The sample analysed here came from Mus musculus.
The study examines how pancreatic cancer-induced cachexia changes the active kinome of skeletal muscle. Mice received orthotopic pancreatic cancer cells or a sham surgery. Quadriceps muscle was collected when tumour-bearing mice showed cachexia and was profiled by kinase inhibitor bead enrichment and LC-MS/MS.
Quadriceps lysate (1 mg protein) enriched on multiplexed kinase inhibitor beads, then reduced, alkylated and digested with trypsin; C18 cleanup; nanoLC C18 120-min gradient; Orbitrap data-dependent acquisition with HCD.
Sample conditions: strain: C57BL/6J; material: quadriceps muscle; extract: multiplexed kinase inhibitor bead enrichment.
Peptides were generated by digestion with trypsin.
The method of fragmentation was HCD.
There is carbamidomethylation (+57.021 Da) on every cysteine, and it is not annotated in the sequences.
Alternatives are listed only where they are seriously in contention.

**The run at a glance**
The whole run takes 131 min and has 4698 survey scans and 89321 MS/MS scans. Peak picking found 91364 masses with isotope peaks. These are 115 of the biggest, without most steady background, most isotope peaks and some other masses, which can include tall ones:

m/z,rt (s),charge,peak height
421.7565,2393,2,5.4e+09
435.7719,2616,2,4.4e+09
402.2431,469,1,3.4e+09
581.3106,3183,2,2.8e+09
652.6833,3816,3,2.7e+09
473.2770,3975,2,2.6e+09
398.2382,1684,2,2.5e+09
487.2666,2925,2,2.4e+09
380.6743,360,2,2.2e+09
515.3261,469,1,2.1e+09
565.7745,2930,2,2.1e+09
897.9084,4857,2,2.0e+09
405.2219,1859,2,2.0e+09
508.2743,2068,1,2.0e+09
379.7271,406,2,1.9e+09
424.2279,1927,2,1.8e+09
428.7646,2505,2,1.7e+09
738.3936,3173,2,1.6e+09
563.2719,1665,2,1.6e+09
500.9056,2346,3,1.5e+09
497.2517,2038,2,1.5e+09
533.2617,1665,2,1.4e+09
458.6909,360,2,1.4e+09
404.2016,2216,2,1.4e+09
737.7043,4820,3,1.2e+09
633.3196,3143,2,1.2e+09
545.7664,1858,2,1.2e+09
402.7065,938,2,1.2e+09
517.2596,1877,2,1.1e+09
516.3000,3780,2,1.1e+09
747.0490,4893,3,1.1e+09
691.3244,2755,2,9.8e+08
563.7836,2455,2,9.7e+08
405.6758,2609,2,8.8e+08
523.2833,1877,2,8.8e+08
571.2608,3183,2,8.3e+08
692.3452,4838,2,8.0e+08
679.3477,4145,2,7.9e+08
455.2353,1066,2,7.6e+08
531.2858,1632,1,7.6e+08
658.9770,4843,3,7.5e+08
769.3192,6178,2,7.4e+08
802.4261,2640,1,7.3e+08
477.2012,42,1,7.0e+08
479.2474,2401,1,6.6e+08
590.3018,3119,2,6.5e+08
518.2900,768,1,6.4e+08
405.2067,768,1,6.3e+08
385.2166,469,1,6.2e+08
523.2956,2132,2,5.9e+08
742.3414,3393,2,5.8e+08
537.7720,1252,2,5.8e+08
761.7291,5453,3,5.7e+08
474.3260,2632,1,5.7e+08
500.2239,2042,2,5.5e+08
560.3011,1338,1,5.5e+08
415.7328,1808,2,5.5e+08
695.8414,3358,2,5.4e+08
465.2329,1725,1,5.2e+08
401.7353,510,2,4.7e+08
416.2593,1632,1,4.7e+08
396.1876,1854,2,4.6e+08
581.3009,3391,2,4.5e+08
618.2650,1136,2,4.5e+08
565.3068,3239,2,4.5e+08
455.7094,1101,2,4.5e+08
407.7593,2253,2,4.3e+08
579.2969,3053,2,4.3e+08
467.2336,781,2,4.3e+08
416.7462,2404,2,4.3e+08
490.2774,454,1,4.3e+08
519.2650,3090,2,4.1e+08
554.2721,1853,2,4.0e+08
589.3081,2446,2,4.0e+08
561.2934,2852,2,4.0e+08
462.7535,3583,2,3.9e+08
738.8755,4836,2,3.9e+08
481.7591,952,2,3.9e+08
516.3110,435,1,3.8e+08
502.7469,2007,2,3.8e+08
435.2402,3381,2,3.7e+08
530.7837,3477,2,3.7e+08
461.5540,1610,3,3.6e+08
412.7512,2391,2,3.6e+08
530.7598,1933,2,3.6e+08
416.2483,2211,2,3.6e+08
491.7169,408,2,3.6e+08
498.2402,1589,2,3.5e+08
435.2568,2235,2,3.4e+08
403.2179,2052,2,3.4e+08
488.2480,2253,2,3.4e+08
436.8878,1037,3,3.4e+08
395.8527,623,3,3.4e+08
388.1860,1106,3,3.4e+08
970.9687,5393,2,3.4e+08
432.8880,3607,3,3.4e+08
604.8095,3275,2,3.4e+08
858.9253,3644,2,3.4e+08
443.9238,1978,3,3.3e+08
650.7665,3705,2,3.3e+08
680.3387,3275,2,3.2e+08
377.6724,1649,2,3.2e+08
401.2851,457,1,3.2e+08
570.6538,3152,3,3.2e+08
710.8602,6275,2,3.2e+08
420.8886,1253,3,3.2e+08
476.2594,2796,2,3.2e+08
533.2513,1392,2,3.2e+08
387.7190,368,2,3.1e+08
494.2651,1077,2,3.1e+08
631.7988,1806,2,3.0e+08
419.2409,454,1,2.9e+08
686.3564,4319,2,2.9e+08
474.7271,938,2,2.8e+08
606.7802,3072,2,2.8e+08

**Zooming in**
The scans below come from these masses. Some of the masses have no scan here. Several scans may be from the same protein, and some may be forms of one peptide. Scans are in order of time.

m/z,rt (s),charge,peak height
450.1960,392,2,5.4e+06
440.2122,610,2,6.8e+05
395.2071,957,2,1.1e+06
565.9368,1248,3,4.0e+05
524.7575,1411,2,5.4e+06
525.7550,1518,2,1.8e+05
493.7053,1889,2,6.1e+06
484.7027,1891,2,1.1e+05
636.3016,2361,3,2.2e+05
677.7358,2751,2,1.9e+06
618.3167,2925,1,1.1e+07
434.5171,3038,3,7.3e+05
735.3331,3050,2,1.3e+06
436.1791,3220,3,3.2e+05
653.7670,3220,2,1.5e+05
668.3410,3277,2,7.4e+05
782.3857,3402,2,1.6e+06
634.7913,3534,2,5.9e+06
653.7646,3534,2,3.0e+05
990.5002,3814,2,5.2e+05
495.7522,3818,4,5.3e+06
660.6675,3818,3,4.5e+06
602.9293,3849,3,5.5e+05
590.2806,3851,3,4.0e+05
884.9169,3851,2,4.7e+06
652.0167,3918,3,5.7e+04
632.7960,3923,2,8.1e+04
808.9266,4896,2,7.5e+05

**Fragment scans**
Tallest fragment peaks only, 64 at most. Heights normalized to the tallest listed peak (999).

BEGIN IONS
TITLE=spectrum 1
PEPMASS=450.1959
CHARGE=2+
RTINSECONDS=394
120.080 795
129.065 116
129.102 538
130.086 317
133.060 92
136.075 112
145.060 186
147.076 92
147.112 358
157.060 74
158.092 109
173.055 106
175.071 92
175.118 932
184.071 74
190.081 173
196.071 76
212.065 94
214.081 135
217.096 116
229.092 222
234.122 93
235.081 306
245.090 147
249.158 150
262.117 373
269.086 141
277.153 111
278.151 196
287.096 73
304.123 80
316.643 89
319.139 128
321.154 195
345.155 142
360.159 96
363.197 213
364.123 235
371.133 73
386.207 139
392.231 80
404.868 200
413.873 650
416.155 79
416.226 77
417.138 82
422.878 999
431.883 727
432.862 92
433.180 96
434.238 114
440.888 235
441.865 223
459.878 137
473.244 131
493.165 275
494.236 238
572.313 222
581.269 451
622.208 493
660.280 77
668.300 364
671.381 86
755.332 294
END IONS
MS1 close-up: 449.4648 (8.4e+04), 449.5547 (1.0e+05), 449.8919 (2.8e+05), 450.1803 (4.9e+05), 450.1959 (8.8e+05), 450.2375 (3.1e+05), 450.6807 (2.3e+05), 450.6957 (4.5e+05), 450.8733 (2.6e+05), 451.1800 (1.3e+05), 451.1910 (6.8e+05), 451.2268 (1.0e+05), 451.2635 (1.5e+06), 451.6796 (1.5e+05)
Putative IDs:
1. GSSSSMTSR (confidence 0.99)
Source protein: Desmin (Des, P31001)
Identified fragments: y(1) at 175.118, y(3) at 363.197, y(4) at 494.236, y(5) at 581.269, y(6) at 668.300, y(7) at 755.332, b(2) at 145.060, y(1)-NH3 at 158.092, b(3)-H2O at 214.081

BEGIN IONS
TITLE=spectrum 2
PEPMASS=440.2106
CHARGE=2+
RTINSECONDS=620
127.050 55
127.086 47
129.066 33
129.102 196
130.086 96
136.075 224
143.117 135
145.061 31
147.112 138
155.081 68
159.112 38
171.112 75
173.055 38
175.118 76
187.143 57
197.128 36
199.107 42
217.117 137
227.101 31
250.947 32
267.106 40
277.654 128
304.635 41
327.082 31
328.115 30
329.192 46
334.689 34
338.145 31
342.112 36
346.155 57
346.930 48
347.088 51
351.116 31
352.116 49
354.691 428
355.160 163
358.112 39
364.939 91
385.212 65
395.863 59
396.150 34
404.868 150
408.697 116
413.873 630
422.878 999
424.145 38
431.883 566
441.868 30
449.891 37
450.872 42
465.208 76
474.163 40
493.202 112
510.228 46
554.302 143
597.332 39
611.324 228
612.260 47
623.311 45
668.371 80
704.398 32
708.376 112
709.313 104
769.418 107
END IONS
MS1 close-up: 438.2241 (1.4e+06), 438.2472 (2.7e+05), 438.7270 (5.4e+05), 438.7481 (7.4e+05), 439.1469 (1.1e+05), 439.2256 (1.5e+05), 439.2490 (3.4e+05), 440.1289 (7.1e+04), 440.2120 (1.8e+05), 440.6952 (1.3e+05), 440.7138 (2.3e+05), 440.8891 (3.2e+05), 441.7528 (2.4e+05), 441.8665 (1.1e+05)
Putative IDs:
1. VAPEEHPT (confidence 0.35)
2. other (confidence 0.65)
Source protein: Actin, alpha skeletal muscle (Acta1, P68134) (or a close relative), if the peptide is right
Identified fragments: y(2) at 217.117, y(5) at 612.260, y(6) at 709.313, y(6)++ at 355.160, b(2) at 171.112, y(2)-H2O at 199.107, y(4)-H2O at 465.208, y(6)-H2O++ at 346.155, a(2) at 143.117

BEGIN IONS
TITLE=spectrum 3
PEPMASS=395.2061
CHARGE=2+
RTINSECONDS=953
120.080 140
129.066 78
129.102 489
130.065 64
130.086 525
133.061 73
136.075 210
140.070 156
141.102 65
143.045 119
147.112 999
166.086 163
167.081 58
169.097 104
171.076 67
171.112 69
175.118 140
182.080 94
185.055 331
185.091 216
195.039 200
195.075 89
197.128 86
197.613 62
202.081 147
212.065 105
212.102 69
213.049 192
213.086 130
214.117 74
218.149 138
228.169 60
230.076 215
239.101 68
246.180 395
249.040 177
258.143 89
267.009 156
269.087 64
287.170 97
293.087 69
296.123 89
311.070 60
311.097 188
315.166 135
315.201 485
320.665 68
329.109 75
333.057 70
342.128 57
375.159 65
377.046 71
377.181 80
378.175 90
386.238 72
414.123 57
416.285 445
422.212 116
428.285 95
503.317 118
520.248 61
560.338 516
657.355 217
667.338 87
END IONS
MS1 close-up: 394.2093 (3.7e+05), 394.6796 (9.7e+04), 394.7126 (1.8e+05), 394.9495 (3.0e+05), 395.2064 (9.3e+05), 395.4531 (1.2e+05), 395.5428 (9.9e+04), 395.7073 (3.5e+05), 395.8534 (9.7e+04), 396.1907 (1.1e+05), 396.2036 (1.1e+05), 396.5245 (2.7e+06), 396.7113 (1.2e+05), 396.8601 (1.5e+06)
Putative IDs:
1. DNGSGLVK (confidence 0.99)
Source protein: Actin, alpha skeletal muscle (Acta1, P68134) (or a close relative)
Identified fragments: y(1) at 147.112, y(2) at 246.180, y(4) at 416.285, y(5) at 503.317, y(6) at 560.338, b(2) at 230.076, y(1)-H2O at 129.102, y(1)-NH3 at 130.086, y(2)-H2O at 228.169, y(7)-NH3 at 657.355, b(2)-H2O at 212.065, b(2)-NH3 at 213.049, b(3)-H2O at 269.087, b(5)-NH3 at 414.123, a(2) at 202.081, int SGL at 258.143, int GSGL at 315.166

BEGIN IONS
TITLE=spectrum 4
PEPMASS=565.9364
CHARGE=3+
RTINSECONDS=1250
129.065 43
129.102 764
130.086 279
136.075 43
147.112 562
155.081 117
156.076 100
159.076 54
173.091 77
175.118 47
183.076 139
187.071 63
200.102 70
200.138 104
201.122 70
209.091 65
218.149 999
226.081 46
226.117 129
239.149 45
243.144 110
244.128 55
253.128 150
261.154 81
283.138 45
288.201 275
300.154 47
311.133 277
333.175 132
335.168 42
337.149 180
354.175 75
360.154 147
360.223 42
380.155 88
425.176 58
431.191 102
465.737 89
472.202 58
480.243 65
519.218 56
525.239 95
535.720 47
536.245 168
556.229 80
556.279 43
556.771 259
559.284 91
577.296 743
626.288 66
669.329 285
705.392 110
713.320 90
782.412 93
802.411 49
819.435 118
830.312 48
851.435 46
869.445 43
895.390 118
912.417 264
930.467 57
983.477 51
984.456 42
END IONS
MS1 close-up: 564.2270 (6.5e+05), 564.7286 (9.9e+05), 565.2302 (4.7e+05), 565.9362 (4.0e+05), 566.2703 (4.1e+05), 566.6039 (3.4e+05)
Putative IDs:
1. VRPNSDLSNSTGQSPH (confidence 0.90)
Source protein: MAP/microtubule affinity-regulating kinase 3 (Mark3, Q03141)
Identified fragments: y(1) at 156.076, y(2) at 253.128, y(5) at 525.239, y(6) at 626.288, y(7) at 713.320, b(6) at 669.329, b(6)++ at 335.168, b(7) at 782.412, b(8) at 869.445, b(2)-NH3 at 239.149, b(8)-H2O at 851.435

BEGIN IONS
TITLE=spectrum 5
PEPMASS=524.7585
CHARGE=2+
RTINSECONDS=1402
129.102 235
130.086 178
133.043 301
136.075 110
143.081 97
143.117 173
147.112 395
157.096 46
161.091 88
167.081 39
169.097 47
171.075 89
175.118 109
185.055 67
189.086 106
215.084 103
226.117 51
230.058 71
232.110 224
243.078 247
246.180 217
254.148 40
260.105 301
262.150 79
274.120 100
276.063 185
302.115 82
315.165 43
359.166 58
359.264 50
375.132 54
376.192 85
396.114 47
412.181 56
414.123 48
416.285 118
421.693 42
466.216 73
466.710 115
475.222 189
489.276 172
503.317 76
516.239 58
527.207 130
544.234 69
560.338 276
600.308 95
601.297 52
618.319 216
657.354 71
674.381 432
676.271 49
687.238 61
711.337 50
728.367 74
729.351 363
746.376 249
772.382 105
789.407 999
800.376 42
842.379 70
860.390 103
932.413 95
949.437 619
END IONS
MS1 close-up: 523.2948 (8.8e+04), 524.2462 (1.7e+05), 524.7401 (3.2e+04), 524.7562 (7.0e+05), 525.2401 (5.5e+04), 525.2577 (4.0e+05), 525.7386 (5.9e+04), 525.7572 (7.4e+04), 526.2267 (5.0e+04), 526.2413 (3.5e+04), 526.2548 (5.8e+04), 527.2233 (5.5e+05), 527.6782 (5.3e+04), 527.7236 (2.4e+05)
Relative to scan 3, this peptide measures about 259.10 Da heavier. Shared peaks include that scan's y(1), y(2), y(4), y(5) and y(6).
Putative IDs:
1. VCDNGSGLVK (confidence 0.99)
Source protein: Actin, alpha skeletal muscle (Acta1, P68134) (or a close relative)
Identified fragments: y(1) at 147.112, y(2) at 246.180, y(3) at 359.264, y(4) at 416.285, y(5) at 503.317, y(6) at 560.338, y(7) at 674.381, y(8) at 789.407, y(9) at 949.437, y(9)++ at 475.222, b(2) at 260.105, b(3) at 375.132, y(1)-H2O at 129.102, y(1)-NH3 at 130.086, y(7)-NH3 at 657.354, y(8)-NH3 at 772.382, y(9)-NH3 at 932.413, y(9)-H2O++ at 466.216, y(9)-NH3++ at 466.710, a(2) at 232.110, prec-NH3++ at 516.239, int CD at 276.063, int GSGL at 315.165, Imm-C(cam) at 133.043

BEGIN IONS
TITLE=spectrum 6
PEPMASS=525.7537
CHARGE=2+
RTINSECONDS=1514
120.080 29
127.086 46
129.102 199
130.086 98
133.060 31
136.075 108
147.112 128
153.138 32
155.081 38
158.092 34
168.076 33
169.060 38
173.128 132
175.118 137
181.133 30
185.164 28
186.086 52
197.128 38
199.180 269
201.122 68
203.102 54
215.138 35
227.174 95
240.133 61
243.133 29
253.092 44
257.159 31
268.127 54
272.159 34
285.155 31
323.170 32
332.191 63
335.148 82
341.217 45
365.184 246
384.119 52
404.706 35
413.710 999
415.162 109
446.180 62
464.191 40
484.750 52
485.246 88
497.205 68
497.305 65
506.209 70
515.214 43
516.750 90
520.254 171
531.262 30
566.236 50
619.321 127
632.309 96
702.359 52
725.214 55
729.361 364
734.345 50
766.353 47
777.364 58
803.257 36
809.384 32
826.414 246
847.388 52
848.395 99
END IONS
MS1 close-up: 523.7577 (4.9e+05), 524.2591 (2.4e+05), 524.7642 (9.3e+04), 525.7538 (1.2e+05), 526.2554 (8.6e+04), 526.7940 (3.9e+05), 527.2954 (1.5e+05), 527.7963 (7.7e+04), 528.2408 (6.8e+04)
Putative IDs:
1. QGVM(+15.99)VGMGQK (confidence 0.99)
Source protein: Actin, alpha skeletal muscle (Acta1, P68134) (or a close relative)
Identified fragments: y(1) at 147.112, y(3) at 332.191, y(5) at 520.254, y(6) at 619.321, y(7) at 766.353, b(2) at 186.086, b(3) at 285.155, b(5) at 531.262, y(1)-H2O at 129.102, y(1)-NH3 at 130.086, y(7)-CH4SO at 702.359, y(8)-NH3 at 848.395, b(2)-H2O at 168.076, b(2)-NH3 at 169.060, b(3)-NH3 at 268.127, b(4)-NH3 at 415.162, a(2) at 158.092, a(3) at 257.159, prec-H2O++ at 516.750

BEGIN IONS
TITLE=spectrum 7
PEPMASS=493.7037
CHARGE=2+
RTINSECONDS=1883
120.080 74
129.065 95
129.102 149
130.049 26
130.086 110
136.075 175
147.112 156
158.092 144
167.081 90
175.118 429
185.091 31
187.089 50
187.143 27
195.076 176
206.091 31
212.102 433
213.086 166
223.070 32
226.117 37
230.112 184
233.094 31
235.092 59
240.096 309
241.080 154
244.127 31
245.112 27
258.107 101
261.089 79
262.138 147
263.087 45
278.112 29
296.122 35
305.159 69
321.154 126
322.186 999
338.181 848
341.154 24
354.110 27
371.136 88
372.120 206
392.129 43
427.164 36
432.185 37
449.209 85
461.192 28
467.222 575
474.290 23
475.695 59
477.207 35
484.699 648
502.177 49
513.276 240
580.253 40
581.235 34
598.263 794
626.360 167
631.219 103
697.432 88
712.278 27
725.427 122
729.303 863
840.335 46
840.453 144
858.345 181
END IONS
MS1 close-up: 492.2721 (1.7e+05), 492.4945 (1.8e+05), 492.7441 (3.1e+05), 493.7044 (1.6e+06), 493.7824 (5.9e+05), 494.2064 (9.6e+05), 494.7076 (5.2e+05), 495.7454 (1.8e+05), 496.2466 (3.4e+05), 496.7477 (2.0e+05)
Putative IDs:
1. QEMMEYR (confidence 0.99)
Source protein: Desmin (Des, P31001)
Identified fragments: y(1) at 175.118, y(2) at 338.181, y(3) at 467.222, y(4) at 598.263, y(5) at 729.303, y(6) at 858.345, b(2) at 258.107, y(1)-NH3 at 158.092, y(2)-NH3 at 321.154, y(3)-H2O at 449.209, y(4)-H2O at 580.253, y(4)-NH3 at 581.235, y(5)-NH3 at 712.278, y(6)-H2O at 840.335, b(2)-H2O at 240.096, b(2)-NH3 at 241.080, b(3)-H2O at 371.136, b(3)-NH3 at 372.120, b(4)-H2O at 502.177, b(5)-H2O at 631.219, a(2) at 230.112, prec-H2O++ at 484.699, int EM-CO at 233.094, int MM-CO at 235.092, int EM at 261.089, int MM at 263.087, int EMM at 392.129, Imm-Y at 136.075

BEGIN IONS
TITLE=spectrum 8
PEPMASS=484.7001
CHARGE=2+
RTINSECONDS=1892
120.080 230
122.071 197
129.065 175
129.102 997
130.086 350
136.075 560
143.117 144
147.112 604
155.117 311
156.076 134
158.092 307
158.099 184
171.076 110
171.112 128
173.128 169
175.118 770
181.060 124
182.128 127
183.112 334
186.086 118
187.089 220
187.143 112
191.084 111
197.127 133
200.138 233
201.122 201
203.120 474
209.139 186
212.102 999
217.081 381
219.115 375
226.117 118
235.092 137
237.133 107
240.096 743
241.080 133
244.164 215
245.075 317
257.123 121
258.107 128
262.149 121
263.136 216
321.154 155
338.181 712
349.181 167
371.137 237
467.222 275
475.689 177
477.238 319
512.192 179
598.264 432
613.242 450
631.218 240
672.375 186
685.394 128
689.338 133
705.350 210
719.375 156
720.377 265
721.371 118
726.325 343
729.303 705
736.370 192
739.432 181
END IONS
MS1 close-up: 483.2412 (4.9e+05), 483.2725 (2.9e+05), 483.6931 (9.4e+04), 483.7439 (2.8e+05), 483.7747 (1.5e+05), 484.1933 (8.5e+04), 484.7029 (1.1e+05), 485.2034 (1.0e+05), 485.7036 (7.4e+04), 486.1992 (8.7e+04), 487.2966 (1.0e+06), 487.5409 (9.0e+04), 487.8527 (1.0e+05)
Relative to scan 7, this peptide measures about 18.01 Da lighter. Shared peaks include scan 7's y(1), y(2), y(3), y(4) and y(5). Moved by the same mass: that scan's b(2) to 240.096.
Putative IDs:
1. QE(-18.01)MMEYR (confidence 0.85)
2. other (confidence 0.15)
Source protein: Desmin (Des, P31001)
Identified fragments: y(1) at 175.118, y(2) at 338.181, y(3) at 467.222, y(4) at 598.264, y(5) at 729.303, b(2) at 240.096, b(3) at 371.137, b(5) at 631.218, y(1)-NH3 at 158.092, y(2)-NH3 at 321.154, a(2) at 212.102, prec-H2O++ at 475.689, Imm-Y at 136.075

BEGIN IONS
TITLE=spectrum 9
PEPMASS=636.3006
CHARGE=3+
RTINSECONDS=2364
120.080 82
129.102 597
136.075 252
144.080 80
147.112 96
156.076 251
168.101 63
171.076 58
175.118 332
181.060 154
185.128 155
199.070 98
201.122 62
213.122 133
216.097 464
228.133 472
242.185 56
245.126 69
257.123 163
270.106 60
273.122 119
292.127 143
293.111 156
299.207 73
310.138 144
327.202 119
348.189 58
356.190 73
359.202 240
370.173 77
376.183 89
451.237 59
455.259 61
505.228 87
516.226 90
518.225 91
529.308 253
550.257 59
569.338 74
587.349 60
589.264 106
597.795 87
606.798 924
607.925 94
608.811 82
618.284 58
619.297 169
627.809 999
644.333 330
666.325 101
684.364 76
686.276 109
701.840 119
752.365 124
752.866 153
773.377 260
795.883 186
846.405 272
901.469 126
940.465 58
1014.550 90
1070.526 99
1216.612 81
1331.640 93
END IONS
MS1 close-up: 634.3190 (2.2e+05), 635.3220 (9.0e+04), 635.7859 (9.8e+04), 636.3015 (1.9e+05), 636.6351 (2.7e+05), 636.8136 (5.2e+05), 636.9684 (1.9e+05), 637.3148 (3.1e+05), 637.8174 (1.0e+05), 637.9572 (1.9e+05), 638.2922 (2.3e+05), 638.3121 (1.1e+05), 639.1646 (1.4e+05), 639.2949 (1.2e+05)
Putative IDs:
1. SQTSTADSDLKEDGIPSR (confidence 0.99)
Source protein: MAP/microtubule affinity-regulating kinase 3 (Mark3, Q03141)
Identified fragments: y(1) at 175.118, y(3) at 359.202, y(5) at 529.308, y(6) at 644.333, y(7) at 773.377, y(8) at 901.469, y(8)++ at 451.237, y(9) at 1014.550, y(11) at 1216.612, y(11)++ at 608.811, y(12) at 1331.640, y(12)++ at 666.325, y(13)++ at 701.840, y(14)++ at 752.365, y(15)++ at 795.883, y(16)++ at 846.405, b(2) at 216.097, b(5) at 505.228, y(2)-NH3 at 245.126, y(4)-NH3 at 455.259, y(4)-NH3++ at 228.133, b(2)-NH3 at 199.070, y(14)++ isotope at 752.866

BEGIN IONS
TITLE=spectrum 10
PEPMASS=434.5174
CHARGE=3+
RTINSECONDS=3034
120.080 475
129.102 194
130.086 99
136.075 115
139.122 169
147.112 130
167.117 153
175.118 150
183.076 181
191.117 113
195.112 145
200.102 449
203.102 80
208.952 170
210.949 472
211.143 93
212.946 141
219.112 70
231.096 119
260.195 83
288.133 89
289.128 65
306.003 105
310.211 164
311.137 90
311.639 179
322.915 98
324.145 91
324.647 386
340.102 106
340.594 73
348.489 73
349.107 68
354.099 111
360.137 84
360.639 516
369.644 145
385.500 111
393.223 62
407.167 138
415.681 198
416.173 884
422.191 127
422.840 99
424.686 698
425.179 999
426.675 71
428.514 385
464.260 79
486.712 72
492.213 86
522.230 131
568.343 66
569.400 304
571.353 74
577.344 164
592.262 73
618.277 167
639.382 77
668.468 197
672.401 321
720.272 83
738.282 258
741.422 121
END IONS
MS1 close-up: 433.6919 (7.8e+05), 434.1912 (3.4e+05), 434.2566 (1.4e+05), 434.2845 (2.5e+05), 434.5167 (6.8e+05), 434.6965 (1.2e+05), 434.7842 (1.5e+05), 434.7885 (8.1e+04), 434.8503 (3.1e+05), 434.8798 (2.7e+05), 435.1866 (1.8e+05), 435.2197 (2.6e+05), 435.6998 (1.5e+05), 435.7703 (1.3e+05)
Putative IDs:
1. EEAENNLAAFR with a calcium ion in place of two protons (+37.947 Da); the site is not settled (confidence 0.40)
2. other (confidence 0.60)
Source protein: Desmin (Des, P31001), if the peptide is right
Identified fragments: y(1) at 175.118, y(3) at 393.223, y(4) at 464.260, y(5) at 577.344, y(8)++ at 486.712, y(9)++ at 522.230, y(9)+++ at 348.489, a(2) at 231.096, prec-H2O+++ at 428.514, Imm-F at 120.080

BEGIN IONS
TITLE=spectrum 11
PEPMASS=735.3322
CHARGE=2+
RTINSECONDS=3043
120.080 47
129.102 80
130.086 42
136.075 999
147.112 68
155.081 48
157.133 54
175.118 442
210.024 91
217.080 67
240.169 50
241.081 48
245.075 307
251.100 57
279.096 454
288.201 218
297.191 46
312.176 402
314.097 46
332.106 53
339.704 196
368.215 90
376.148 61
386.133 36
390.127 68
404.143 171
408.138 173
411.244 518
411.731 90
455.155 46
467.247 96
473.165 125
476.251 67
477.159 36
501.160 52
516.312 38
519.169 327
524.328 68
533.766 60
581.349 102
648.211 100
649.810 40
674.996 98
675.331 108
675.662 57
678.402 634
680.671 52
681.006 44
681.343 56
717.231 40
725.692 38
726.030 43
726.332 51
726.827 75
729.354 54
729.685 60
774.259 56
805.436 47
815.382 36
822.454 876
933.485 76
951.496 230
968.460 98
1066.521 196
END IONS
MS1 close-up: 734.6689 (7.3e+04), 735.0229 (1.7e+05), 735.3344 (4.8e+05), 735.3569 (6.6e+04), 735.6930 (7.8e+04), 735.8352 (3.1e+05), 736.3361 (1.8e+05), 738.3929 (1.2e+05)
Putative IDs:
1. (-17.03)-QEYDEGGPSIVHR (confidence 0.99)
Source protein: a variant or close relative of Actin, alpha skeletal muscle (Acta1, P68134)
Identified fragments: y(1) at 175.118, y(2) at 312.176, y(3) at 411.244, y(4) at 524.328, y(8) at 822.454, y(8)++ at 411.731, y(9) at 951.496, y(9)++ at 476.251, y(10) at 1066.521, y(10)++ at 533.766, b(2) at 241.081, b(3) at 404.143, b(4) at 519.169, b(5) at 648.211, y(9)-H2O at 933.485, y(9)-H2O++ at 467.247, b(3)-H2O at 386.133, b(4)-H2O at 501.160, a(3) at 376.148, prec-H2O++ at 726.332, prec-NH3++ at 726.827, int GP at 155.081, int DE-CO at 217.080, int DE at 245.075, int YD-CO at 251.100, int YD at 279.096, int EYD-H2O at 390.127, int EYD at 408.138, Imm-Y at 136.075

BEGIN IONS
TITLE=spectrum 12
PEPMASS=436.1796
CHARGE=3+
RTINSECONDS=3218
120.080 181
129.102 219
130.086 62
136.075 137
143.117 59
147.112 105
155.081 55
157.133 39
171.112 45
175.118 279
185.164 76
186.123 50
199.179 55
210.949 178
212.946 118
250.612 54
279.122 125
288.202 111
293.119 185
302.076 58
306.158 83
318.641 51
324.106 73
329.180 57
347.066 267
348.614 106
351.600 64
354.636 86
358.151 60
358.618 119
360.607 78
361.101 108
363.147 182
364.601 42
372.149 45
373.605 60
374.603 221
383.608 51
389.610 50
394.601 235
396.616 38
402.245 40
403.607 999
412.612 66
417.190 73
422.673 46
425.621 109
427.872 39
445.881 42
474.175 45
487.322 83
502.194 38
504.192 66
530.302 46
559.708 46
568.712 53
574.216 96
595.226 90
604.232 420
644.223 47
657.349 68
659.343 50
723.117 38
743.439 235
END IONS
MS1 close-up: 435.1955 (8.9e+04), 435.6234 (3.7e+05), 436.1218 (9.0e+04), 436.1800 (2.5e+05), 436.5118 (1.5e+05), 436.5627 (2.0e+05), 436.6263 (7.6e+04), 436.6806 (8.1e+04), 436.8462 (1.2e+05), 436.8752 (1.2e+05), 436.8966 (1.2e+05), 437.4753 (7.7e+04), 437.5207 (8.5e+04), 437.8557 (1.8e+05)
Putative IDs:
1. VAELYEEEMR and a calcium ion in place of two protons (+37.947 Da), position not fixed by the fragments (confidence 0.90)
Source protein: Desmin (Des, P31001)
Identified fragments: y(1) at 175.118, y(2) at 306.158, y(7)++ at 504.192, y(8)++ at 568.712, y(9)++ at 604.232, b(2) at 171.112, y(3)-H2O at 417.190, y(8)-H2O++ at 559.708, y(9)-H2O++ at 595.226, a(2) at 143.117, Imm-Y at 136.075

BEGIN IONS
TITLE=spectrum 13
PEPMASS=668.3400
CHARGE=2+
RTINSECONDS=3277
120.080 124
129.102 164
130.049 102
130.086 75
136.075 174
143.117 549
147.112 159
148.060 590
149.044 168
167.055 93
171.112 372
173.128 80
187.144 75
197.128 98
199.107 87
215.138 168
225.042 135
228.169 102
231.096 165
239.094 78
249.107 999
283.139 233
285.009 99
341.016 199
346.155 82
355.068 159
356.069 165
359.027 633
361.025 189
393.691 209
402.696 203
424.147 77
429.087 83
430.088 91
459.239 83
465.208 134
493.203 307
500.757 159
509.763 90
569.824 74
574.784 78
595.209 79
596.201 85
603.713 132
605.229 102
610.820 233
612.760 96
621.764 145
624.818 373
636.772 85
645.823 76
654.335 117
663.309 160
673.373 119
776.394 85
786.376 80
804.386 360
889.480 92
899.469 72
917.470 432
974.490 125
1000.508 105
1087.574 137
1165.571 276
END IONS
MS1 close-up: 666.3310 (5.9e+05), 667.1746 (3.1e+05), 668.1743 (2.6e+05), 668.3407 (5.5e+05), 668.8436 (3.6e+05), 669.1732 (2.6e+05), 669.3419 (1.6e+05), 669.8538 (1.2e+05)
Putative IDs:
1. VAPEEHPTLLTE (confidence 0.75)
2. other (confidence 0.25)
Source protein: Actin, alpha skeletal muscle (Acta1, P68134) (or a close relative), if the peptide is right
Identified fragments: y(1) at 148.060, y(2) at 249.107, y(6) at 673.373, y(10) at 1165.571, b(2) at 171.112, b(6) at 663.309, b(9) at 974.490, b(10) at 1087.574, y(1)-H2O at 130.049, y(2)-H2O at 231.096, a(2) at 143.117, int EHPT at 465.208, int PEEH at 493.203

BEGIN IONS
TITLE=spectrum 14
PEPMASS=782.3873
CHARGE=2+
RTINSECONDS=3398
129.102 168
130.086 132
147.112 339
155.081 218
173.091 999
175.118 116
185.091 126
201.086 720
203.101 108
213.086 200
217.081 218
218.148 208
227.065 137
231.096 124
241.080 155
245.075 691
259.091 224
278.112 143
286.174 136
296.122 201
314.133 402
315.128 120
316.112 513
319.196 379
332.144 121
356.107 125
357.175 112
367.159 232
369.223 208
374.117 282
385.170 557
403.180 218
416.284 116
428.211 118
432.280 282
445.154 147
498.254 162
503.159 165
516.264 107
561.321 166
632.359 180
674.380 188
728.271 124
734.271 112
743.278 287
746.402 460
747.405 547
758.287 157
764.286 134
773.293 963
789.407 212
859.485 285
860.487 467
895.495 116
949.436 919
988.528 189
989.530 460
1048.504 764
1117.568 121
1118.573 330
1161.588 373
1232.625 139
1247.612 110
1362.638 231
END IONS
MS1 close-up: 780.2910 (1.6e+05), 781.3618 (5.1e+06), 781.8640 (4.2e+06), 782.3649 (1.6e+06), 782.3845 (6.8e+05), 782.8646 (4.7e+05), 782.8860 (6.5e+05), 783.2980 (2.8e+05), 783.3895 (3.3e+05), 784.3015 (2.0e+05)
Relative to scan 5, the neutral mass is about 515.26 Da heavier. Shared peaks include that scan's y(1), y(4), y(7), y(8) and y(9).
Putative IDs:
1. ETTALVCDNGSGLVK (confidence 0.99)
Source protein: Actin, alpha skeletal muscle (Acta1, P68134) (or a close relative)
Identified fragments: y(1) at 147.112, y(4) at 416.284, y(7) at 674.380, y(8) at 789.407, y(9) at 949.436, y(10) at 1048.504, y(11) at 1161.588, y(12) at 1232.625, b(2) at 231.096, b(3) at 332.144, b(4) at 403.180, b(5) at 516.264, y(1)-H2O at 129.102, y(1)-NH3 at 130.086, b(2)-H2O at 213.086, b(3)-H2O at 314.133, b(4)-H2O at 385.170, b(5)-H2O at 498.254, a(2) at 203.101, int TAL at 286.174

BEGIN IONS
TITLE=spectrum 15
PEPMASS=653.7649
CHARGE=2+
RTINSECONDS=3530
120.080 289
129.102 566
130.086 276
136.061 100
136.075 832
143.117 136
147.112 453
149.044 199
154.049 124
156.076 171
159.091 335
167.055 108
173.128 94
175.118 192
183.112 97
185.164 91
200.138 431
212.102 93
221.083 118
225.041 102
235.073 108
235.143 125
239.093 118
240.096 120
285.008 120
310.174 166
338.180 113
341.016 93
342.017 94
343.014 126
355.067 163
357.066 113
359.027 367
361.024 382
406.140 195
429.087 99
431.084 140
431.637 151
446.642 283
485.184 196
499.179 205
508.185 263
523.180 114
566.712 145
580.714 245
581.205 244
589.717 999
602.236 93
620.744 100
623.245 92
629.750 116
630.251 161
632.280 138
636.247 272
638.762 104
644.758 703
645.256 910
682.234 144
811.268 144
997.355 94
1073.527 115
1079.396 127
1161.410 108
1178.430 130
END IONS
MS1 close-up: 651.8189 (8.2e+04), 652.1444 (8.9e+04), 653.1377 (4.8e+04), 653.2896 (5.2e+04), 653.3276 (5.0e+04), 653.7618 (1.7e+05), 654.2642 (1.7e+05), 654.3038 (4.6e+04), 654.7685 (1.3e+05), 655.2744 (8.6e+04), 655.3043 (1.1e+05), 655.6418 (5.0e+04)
Putative IDs:
1. NISEAEEWYK plus a calcium ion in place of two protons (+37.947 Da), site not determined (confidence 0.45)
2. other (confidence 0.55)
Source protein: Desmin (Des, P31001), if the peptide is right
Identified fragments: y(1) at 147.112, y(2) at 310.174, y(8) at 1079.396, b(6) at 682.234, b(7) at 811.268, b(8) at 997.355, y(1)-H2O at 129.102, y(1)-NH3 at 130.086, a(2) at 200.138, prec-H2O++ at 644.758, prec-NH3++ at 645.256, Imm-Y at 136.075, Imm-W at 159.091

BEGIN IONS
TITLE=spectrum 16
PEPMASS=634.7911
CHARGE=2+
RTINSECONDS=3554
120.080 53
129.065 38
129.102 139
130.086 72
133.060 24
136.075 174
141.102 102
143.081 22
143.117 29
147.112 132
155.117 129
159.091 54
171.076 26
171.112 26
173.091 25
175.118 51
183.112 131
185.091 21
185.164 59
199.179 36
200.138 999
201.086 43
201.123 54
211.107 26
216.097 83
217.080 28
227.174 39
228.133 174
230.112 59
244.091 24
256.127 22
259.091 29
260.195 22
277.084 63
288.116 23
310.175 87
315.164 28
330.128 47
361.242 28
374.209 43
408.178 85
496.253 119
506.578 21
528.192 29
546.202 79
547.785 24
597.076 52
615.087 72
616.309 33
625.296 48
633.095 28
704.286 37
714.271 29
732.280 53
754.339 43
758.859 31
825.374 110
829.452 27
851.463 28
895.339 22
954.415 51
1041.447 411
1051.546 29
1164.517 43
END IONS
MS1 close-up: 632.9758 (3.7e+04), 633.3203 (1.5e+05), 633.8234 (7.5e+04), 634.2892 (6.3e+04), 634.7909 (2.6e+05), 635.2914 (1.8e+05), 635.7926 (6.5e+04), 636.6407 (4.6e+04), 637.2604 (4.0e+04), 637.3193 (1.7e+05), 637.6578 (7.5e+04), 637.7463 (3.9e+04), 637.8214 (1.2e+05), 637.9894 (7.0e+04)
Putative IDs:
1. NISEAEEWYK (confidence 0.99)
Source protein: Desmin (Des, P31001)
Identified fragments: y(1) at 147.112, y(2) at 310.175, y(3) at 496.253, y(4) at 625.296, y(5) at 754.339, y(6) at 825.374, y(7) at 954.415, y(8) at 1041.447, b(2) at 228.133, b(3) at 315.164, y(1)-H2O at 129.102, y(1)-NH3 at 130.086, b(2)-NH3 at 211.107, a(2) at 200.138, int EA-CO at 173.091, int IS-H2O at 183.112, int EA at 201.086, int IS at 201.123, int SE at 217.080, int EE at 259.091, int SEA at 288.116, int EAE at 330.128, Imm-Y at 136.075, Imm-W at 159.091

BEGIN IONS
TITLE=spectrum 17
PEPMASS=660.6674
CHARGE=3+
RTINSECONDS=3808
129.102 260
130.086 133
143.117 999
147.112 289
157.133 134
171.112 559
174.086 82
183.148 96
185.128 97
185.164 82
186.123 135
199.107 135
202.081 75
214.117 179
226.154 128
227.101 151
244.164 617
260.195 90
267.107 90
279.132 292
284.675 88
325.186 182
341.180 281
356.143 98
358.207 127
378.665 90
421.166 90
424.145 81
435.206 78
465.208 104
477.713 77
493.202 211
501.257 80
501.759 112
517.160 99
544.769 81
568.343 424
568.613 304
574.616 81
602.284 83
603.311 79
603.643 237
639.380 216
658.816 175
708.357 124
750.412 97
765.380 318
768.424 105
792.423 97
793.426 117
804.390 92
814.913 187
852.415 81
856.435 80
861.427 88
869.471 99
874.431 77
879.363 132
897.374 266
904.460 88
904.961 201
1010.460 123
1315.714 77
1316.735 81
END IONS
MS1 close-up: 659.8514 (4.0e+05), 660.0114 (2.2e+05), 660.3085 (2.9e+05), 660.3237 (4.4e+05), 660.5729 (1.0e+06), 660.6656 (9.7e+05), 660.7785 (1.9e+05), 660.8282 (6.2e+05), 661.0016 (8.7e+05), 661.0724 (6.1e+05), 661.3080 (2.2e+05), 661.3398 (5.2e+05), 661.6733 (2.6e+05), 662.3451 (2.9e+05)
Putative IDs:
1. VAPEEHPTLLTEAPLNPK plus an aluminium ion in place of three protons (+23.958 Da), site not determined (confidence 0.40)
2. other (confidence 0.60)
Source protein: Actin, alpha skeletal muscle (Acta1, P68134) (or a close relative), if the peptide is right
Identified fragments: y(1) at 147.112, y(2) at 244.164, y(3) at 358.207, y(5) at 568.343, y(5)++ at 284.675, y(6) at 639.380, y(7) at 768.424, y(8) at 869.471, b(2) at 171.112, y(1)-H2O at 129.102, y(1)-NH3 at 130.086, y(2)-H2O at 226.154, y(3)-NH3 at 341.180, y(7)-H2O at 750.412, a(2) at 143.117, int PLN at 325.186, int PEE(+23.96)H at 517.160

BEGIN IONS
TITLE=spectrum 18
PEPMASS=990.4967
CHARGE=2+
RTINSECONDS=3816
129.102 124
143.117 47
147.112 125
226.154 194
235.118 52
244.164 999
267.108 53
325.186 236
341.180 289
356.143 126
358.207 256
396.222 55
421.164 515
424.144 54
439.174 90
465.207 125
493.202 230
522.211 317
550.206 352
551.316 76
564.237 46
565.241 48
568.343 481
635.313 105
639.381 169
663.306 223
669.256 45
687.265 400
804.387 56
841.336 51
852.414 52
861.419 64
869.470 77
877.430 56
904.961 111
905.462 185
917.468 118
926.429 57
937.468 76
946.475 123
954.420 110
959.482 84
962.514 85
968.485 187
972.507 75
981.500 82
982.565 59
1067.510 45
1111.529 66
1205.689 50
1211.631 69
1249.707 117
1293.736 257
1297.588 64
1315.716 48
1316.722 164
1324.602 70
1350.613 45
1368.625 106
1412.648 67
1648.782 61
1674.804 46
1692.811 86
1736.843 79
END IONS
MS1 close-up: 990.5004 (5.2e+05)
Putative IDs:
1. VAPEEHPTLLTEAPLNPK plus an aluminium ion in place of three protons (+23.958 Da), site not determined (confidence 0.90)
Source protein: Actin, alpha skeletal muscle (Acta1, P68134) (or a close relative)
Identified fragments: y(1) at 147.112, y(2) at 244.164, y(3) at 358.207, y(5) at 568.343, y(6) at 639.381, y(8) at 869.470, y(12) at 1293.736, b(4) at 421.164, b(5) at 550.206, b(6) at 687.265, b(10) at 1111.529, b(13) at 1412.648, b(16) at 1736.843, y(1)-H2O at 129.102, y(2)-H2O at 226.154, y(3)-NH3 at 341.180, y(5)-NH3 at 551.316, b(6)-H2O at 669.256, a(2) at 143.117, a(5) at 522.211, prec-H2O++ at 981.500, int HP at 235.118, int EH at 267.108, int PLN at 325.186, int APLN at 396.222, int EHPT at 465.207

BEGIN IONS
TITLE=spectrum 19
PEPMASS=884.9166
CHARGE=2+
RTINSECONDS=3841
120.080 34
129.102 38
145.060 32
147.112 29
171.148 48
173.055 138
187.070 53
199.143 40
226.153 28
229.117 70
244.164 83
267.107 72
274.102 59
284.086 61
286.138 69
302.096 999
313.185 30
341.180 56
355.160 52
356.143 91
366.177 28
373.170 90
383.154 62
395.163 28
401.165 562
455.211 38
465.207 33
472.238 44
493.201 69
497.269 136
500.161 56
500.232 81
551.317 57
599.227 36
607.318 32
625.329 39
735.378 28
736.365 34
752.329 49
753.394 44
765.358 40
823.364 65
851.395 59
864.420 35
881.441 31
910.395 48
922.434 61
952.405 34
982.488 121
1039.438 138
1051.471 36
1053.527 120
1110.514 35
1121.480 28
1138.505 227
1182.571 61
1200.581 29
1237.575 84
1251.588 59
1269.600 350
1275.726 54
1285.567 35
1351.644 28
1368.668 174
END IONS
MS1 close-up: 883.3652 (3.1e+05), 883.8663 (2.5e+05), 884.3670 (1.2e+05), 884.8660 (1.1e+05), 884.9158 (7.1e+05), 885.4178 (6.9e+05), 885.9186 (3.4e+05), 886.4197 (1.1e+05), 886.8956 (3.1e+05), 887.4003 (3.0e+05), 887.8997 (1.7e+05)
Putative IDs:
1. DGEVVSEATQQQHEVL (confidence 0.99)
Source protein: Desmin (Des, P31001)
Identified fragments: y(4) at 497.269, y(5) at 625.329, y(7) at 881.441, y(8) at 982.488, y(9) at 1053.527, y(10) at 1182.571, y(11) at 1269.600, y(12) at 1368.668, b(2) at 173.055, b(3) at 302.096, b(4) at 401.165, b(5) at 500.232, y(5)-H2O at 607.318, y(6)-H2O at 735.378, y(6)-NH3 at 736.365, y(7)-NH3 at 864.420, y(11)-H2O at 1251.588, y(12)-NH3 at 1351.644, b(3)-H2O at 284.086, b(4)-H2O at 383.154, a(2) at 145.060, a(3) at 274.102, a(4) at 373.170, a(5) at 472.238, int VV-CO at 171.148, int GE at 187.070, int VV at 199.143, int EV at 229.117, int HE at 267.107, int GEV at 286.138, int HEV at 366.177, int QHE at 395.163

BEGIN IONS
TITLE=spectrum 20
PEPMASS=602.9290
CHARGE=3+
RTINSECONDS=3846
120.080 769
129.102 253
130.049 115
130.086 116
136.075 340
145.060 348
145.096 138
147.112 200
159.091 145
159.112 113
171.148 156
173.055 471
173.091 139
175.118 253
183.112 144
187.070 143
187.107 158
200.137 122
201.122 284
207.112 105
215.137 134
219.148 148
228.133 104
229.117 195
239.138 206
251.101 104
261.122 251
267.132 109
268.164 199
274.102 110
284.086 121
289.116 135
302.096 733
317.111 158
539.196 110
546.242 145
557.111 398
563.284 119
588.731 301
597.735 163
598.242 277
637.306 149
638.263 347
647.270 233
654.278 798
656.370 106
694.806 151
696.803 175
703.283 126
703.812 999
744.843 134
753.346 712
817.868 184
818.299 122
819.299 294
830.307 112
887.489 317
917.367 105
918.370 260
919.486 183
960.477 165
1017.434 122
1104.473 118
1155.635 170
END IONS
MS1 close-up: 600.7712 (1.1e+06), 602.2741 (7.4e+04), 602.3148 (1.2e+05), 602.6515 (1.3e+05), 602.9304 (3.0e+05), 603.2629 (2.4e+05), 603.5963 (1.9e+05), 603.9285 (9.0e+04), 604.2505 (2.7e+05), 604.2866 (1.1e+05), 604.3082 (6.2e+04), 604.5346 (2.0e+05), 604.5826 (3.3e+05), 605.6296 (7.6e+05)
Putative IDs: unidentified

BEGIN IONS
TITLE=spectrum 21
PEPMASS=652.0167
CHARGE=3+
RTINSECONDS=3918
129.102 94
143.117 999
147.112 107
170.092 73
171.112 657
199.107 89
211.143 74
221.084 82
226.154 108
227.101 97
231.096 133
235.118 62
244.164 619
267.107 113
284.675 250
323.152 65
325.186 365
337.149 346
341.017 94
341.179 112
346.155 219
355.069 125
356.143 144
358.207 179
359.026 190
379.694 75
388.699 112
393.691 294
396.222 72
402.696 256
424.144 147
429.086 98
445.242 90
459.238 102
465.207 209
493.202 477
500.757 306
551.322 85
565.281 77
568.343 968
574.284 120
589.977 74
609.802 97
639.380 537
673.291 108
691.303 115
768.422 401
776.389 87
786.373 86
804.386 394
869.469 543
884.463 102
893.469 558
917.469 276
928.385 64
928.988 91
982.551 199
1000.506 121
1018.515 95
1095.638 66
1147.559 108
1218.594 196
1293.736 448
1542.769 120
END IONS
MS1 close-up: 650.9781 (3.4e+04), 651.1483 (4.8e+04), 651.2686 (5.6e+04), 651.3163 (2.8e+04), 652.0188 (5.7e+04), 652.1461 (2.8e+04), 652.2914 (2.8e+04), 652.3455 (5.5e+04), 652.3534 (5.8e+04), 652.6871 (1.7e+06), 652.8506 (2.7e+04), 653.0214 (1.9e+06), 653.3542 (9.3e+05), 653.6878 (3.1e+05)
Putative IDs:
1. VALEE(-18.01)HPTLLTEAPLNPK (confidence 0.40)
2. VALE(-18.01)EHPTLLTEAPLNPK (confidence 0.40)
3. VALEEHPT(-18.01)LLTEAPLNPK (confidence 0.05)
Source protein: a variant or close relative of Actin, alpha skeletal muscle (Acta1, P68134)
Identified fragments for the leading candidate: y(1) at 147.112, y(2) at 244.164, y(3) at 358.207, y(5) at 568.343, y(5)++ at 284.675, y(6) at 639.380, y(7) at 768.422, y(8) at 869.469, y(9) at 982.551, y(10) at 1095.638, y(12) at 1293.736, b(2) at 171.112, b(7)++ at 379.694, y(1)-H2O at 129.102, y(2)-H2O at 226.154, y(3)-NH3 at 341.179, y(5)-NH3 at 551.322, a(2) at 143.117, int PT at 199.107, int PL at 211.143, int TE at 231.096, int HP at 235.118, int PLN at 325.186, int APLN at 396.222

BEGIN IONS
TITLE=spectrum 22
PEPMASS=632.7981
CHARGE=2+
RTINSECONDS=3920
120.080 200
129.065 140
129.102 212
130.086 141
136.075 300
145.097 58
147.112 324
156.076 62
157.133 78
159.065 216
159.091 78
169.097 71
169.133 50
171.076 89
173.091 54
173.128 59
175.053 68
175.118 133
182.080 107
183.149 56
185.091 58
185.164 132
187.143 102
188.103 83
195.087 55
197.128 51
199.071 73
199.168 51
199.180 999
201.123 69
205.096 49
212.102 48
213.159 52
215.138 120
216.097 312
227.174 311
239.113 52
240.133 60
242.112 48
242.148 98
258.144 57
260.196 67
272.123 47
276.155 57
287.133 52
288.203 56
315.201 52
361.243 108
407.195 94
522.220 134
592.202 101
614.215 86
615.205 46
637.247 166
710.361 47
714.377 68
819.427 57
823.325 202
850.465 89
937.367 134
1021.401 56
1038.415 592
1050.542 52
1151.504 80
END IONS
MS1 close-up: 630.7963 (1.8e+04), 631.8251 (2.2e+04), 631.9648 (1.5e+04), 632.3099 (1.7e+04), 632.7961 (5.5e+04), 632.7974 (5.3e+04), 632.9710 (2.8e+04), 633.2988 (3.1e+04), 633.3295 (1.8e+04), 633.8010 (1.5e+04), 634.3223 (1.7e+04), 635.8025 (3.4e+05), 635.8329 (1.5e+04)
Putative IDs:
1. IITNWDDMEK (confidence 0.99)
Source protein: Actin, alpha skeletal muscle (Acta1, P68134) (or a close relative)
Identified fragments: y(1) at 147.112, y(2) at 276.155, y(3) at 407.195, y(4) at 522.220, y(5) at 637.247, y(6) at 823.325, y(7) at 937.367, y(8) at 1038.415, y(9) at 1151.504, b(2) at 227.174, y(1)-H2O at 129.102, y(1)-NH3 at 130.086, y(2)-H2O at 258.144, a(2) at 199.180, int IT-CO at 187.143, int TN-CO at 188.103, int IT-H2O at 197.128, int IT at 215.138, int TN at 216.097, Imm-W at 159.091

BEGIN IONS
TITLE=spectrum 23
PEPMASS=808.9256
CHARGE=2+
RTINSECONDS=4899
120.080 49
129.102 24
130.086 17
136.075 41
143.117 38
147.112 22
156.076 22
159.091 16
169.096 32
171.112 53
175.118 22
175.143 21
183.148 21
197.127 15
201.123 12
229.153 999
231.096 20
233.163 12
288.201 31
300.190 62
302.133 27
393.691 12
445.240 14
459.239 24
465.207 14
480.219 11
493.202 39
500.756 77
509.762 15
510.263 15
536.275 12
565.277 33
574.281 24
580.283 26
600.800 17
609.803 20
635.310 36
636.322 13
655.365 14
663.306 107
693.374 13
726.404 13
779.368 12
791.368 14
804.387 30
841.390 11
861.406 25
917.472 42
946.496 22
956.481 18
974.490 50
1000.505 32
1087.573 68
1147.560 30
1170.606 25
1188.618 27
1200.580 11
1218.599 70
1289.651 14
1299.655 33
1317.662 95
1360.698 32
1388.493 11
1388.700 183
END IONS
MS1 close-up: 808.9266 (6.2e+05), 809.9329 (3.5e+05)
Putative IDs:
1. VAPEEHPTLLTEAPL (confidence 0.99)
Source protein: Actin, alpha skeletal muscle (Acta1, P68134) (or a close relative)
Identified fragments: y(2) at 229.153, y(3) at 300.190, b(2) at 171.112, b(6) at 663.306, b(8) at 861.406, b(9) at 974.490, b(10) at 1087.573, b(11) at 1188.618, b(12) at 1317.662, b(13) at 1388.700, b(9)-H2O at 956.481, b(11)-H2O at 1170.606, b(12)-H2O at 1299.655, a(2) at 143.117, a(6) at 635.310, a(9) at 946.496, a(13) at 1360.698, int AP at 169.096, int TE at 231.096, int TEA at 302.133, int EHPT at 465.207, int PEEH at 493.202, int PTLLTE at 655.365

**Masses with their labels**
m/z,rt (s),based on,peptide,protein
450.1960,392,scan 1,GSSSSMTSR,Des
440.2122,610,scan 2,VAPEEHPT (only a guess),"Acta1 (or a close relative), if the peptide is right"
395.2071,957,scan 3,DNGSGLVK,Acta1 (or a close relative)
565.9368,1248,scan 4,VRPNSDLSNSTGQSPH,Mark3
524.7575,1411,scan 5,VCDNGSGLVK,Acta1 (or a close relative)
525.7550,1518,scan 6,QGVM(+15.99)VGMGQK,Acta1 (or a close relative)
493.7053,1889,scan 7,QEMMEYR,Des
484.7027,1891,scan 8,QE(-18.01)MMEYR,Des
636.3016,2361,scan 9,SQTSTADSDLKEDGIPSR,Mark3
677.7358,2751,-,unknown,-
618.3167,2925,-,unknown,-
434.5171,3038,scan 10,EEAENNLAAFR + a calcium ion in place of two protons (+37.947 Da) (site open) (only a guess),"Des, if the peptide is right"
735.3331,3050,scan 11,(-17.03)-QEYDEGGPSIVHR,a variant or close relative of Acta1
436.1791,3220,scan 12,VAELYEEEMR with a calcium ion in place of two protons (+37.947 Da) (unlocalised),Des
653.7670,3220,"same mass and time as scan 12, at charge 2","VAELYEEEMR plus a calcium ion in place of two protons (+37.947 Da), site not determined",Des
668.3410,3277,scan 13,VAPEEHPTLLTE (uncertain),"Acta1 (or a close relative), if the peptide is right"
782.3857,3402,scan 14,ETTALVCDNGSGLVK,Acta1 (or a close relative)
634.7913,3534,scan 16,NISEAEEWYK,Des
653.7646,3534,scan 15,"NISEAEEWYK, carrying a calcium ion in place of two protons (+37.947 Da) at an undetermined site (only a guess)","Des, if the peptide is right"
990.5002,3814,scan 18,"VAPEEHPTLLTEAPLNPK and an aluminium ion in place of three protons (+23.958 Da), position not fixed by the fragments",Acta1 (or a close relative)
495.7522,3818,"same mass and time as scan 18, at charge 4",VAPEEHPTLLTEAPLNPK with an aluminium ion in place of three protons (+23.958 Da); the site is not settled,Acta1 (or a close relative)
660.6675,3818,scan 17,VAPEEHPTLLTEAPLNPK with an aluminium ion in place of three protons (+23.958 Da) (unlocalised) (only a guess),"Acta1 (or a close relative), if the peptide is right"
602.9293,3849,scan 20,unknown,-
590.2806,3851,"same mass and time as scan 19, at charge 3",DGEVVSEATQQQHEVL,Des
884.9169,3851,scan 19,DGEVVSEATQQQHEVL,Des
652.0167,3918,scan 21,VALEE(-18.01)HPTLLTEAPLNPK (site uncertain),a variant or close relative of Acta1
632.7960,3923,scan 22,IITNWDDMEK,Acta1 (or a close relative)
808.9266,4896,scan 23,VAPEEHPTLLTEAPL,Acta1 (or a close relative)

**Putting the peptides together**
- Scans 1, 7, 8, 12, 16 and 19: 5 peptides of Desmin (Des, P31001). These scans cover residues 44-52, 150-159, 287-296, 318-324 and 454-469 of its 469 residues. Scans 10 and 15 may belong here too.
- Scans 3, 5, 6, 11, 14, 18, 21, 22 and 23: 9 peptides of Actin, alpha skeletal muscle (Acta1, P68134) or of its close relatives. Scans 2, 13 and 17 may belong here too.
- Scans 4 and 9: 2 peptides of MAP/microtubule affinity-regulating kinase 3 (Mark3, Q03141). These scans cover residues 387-402 and 436-453 of its 753 residues.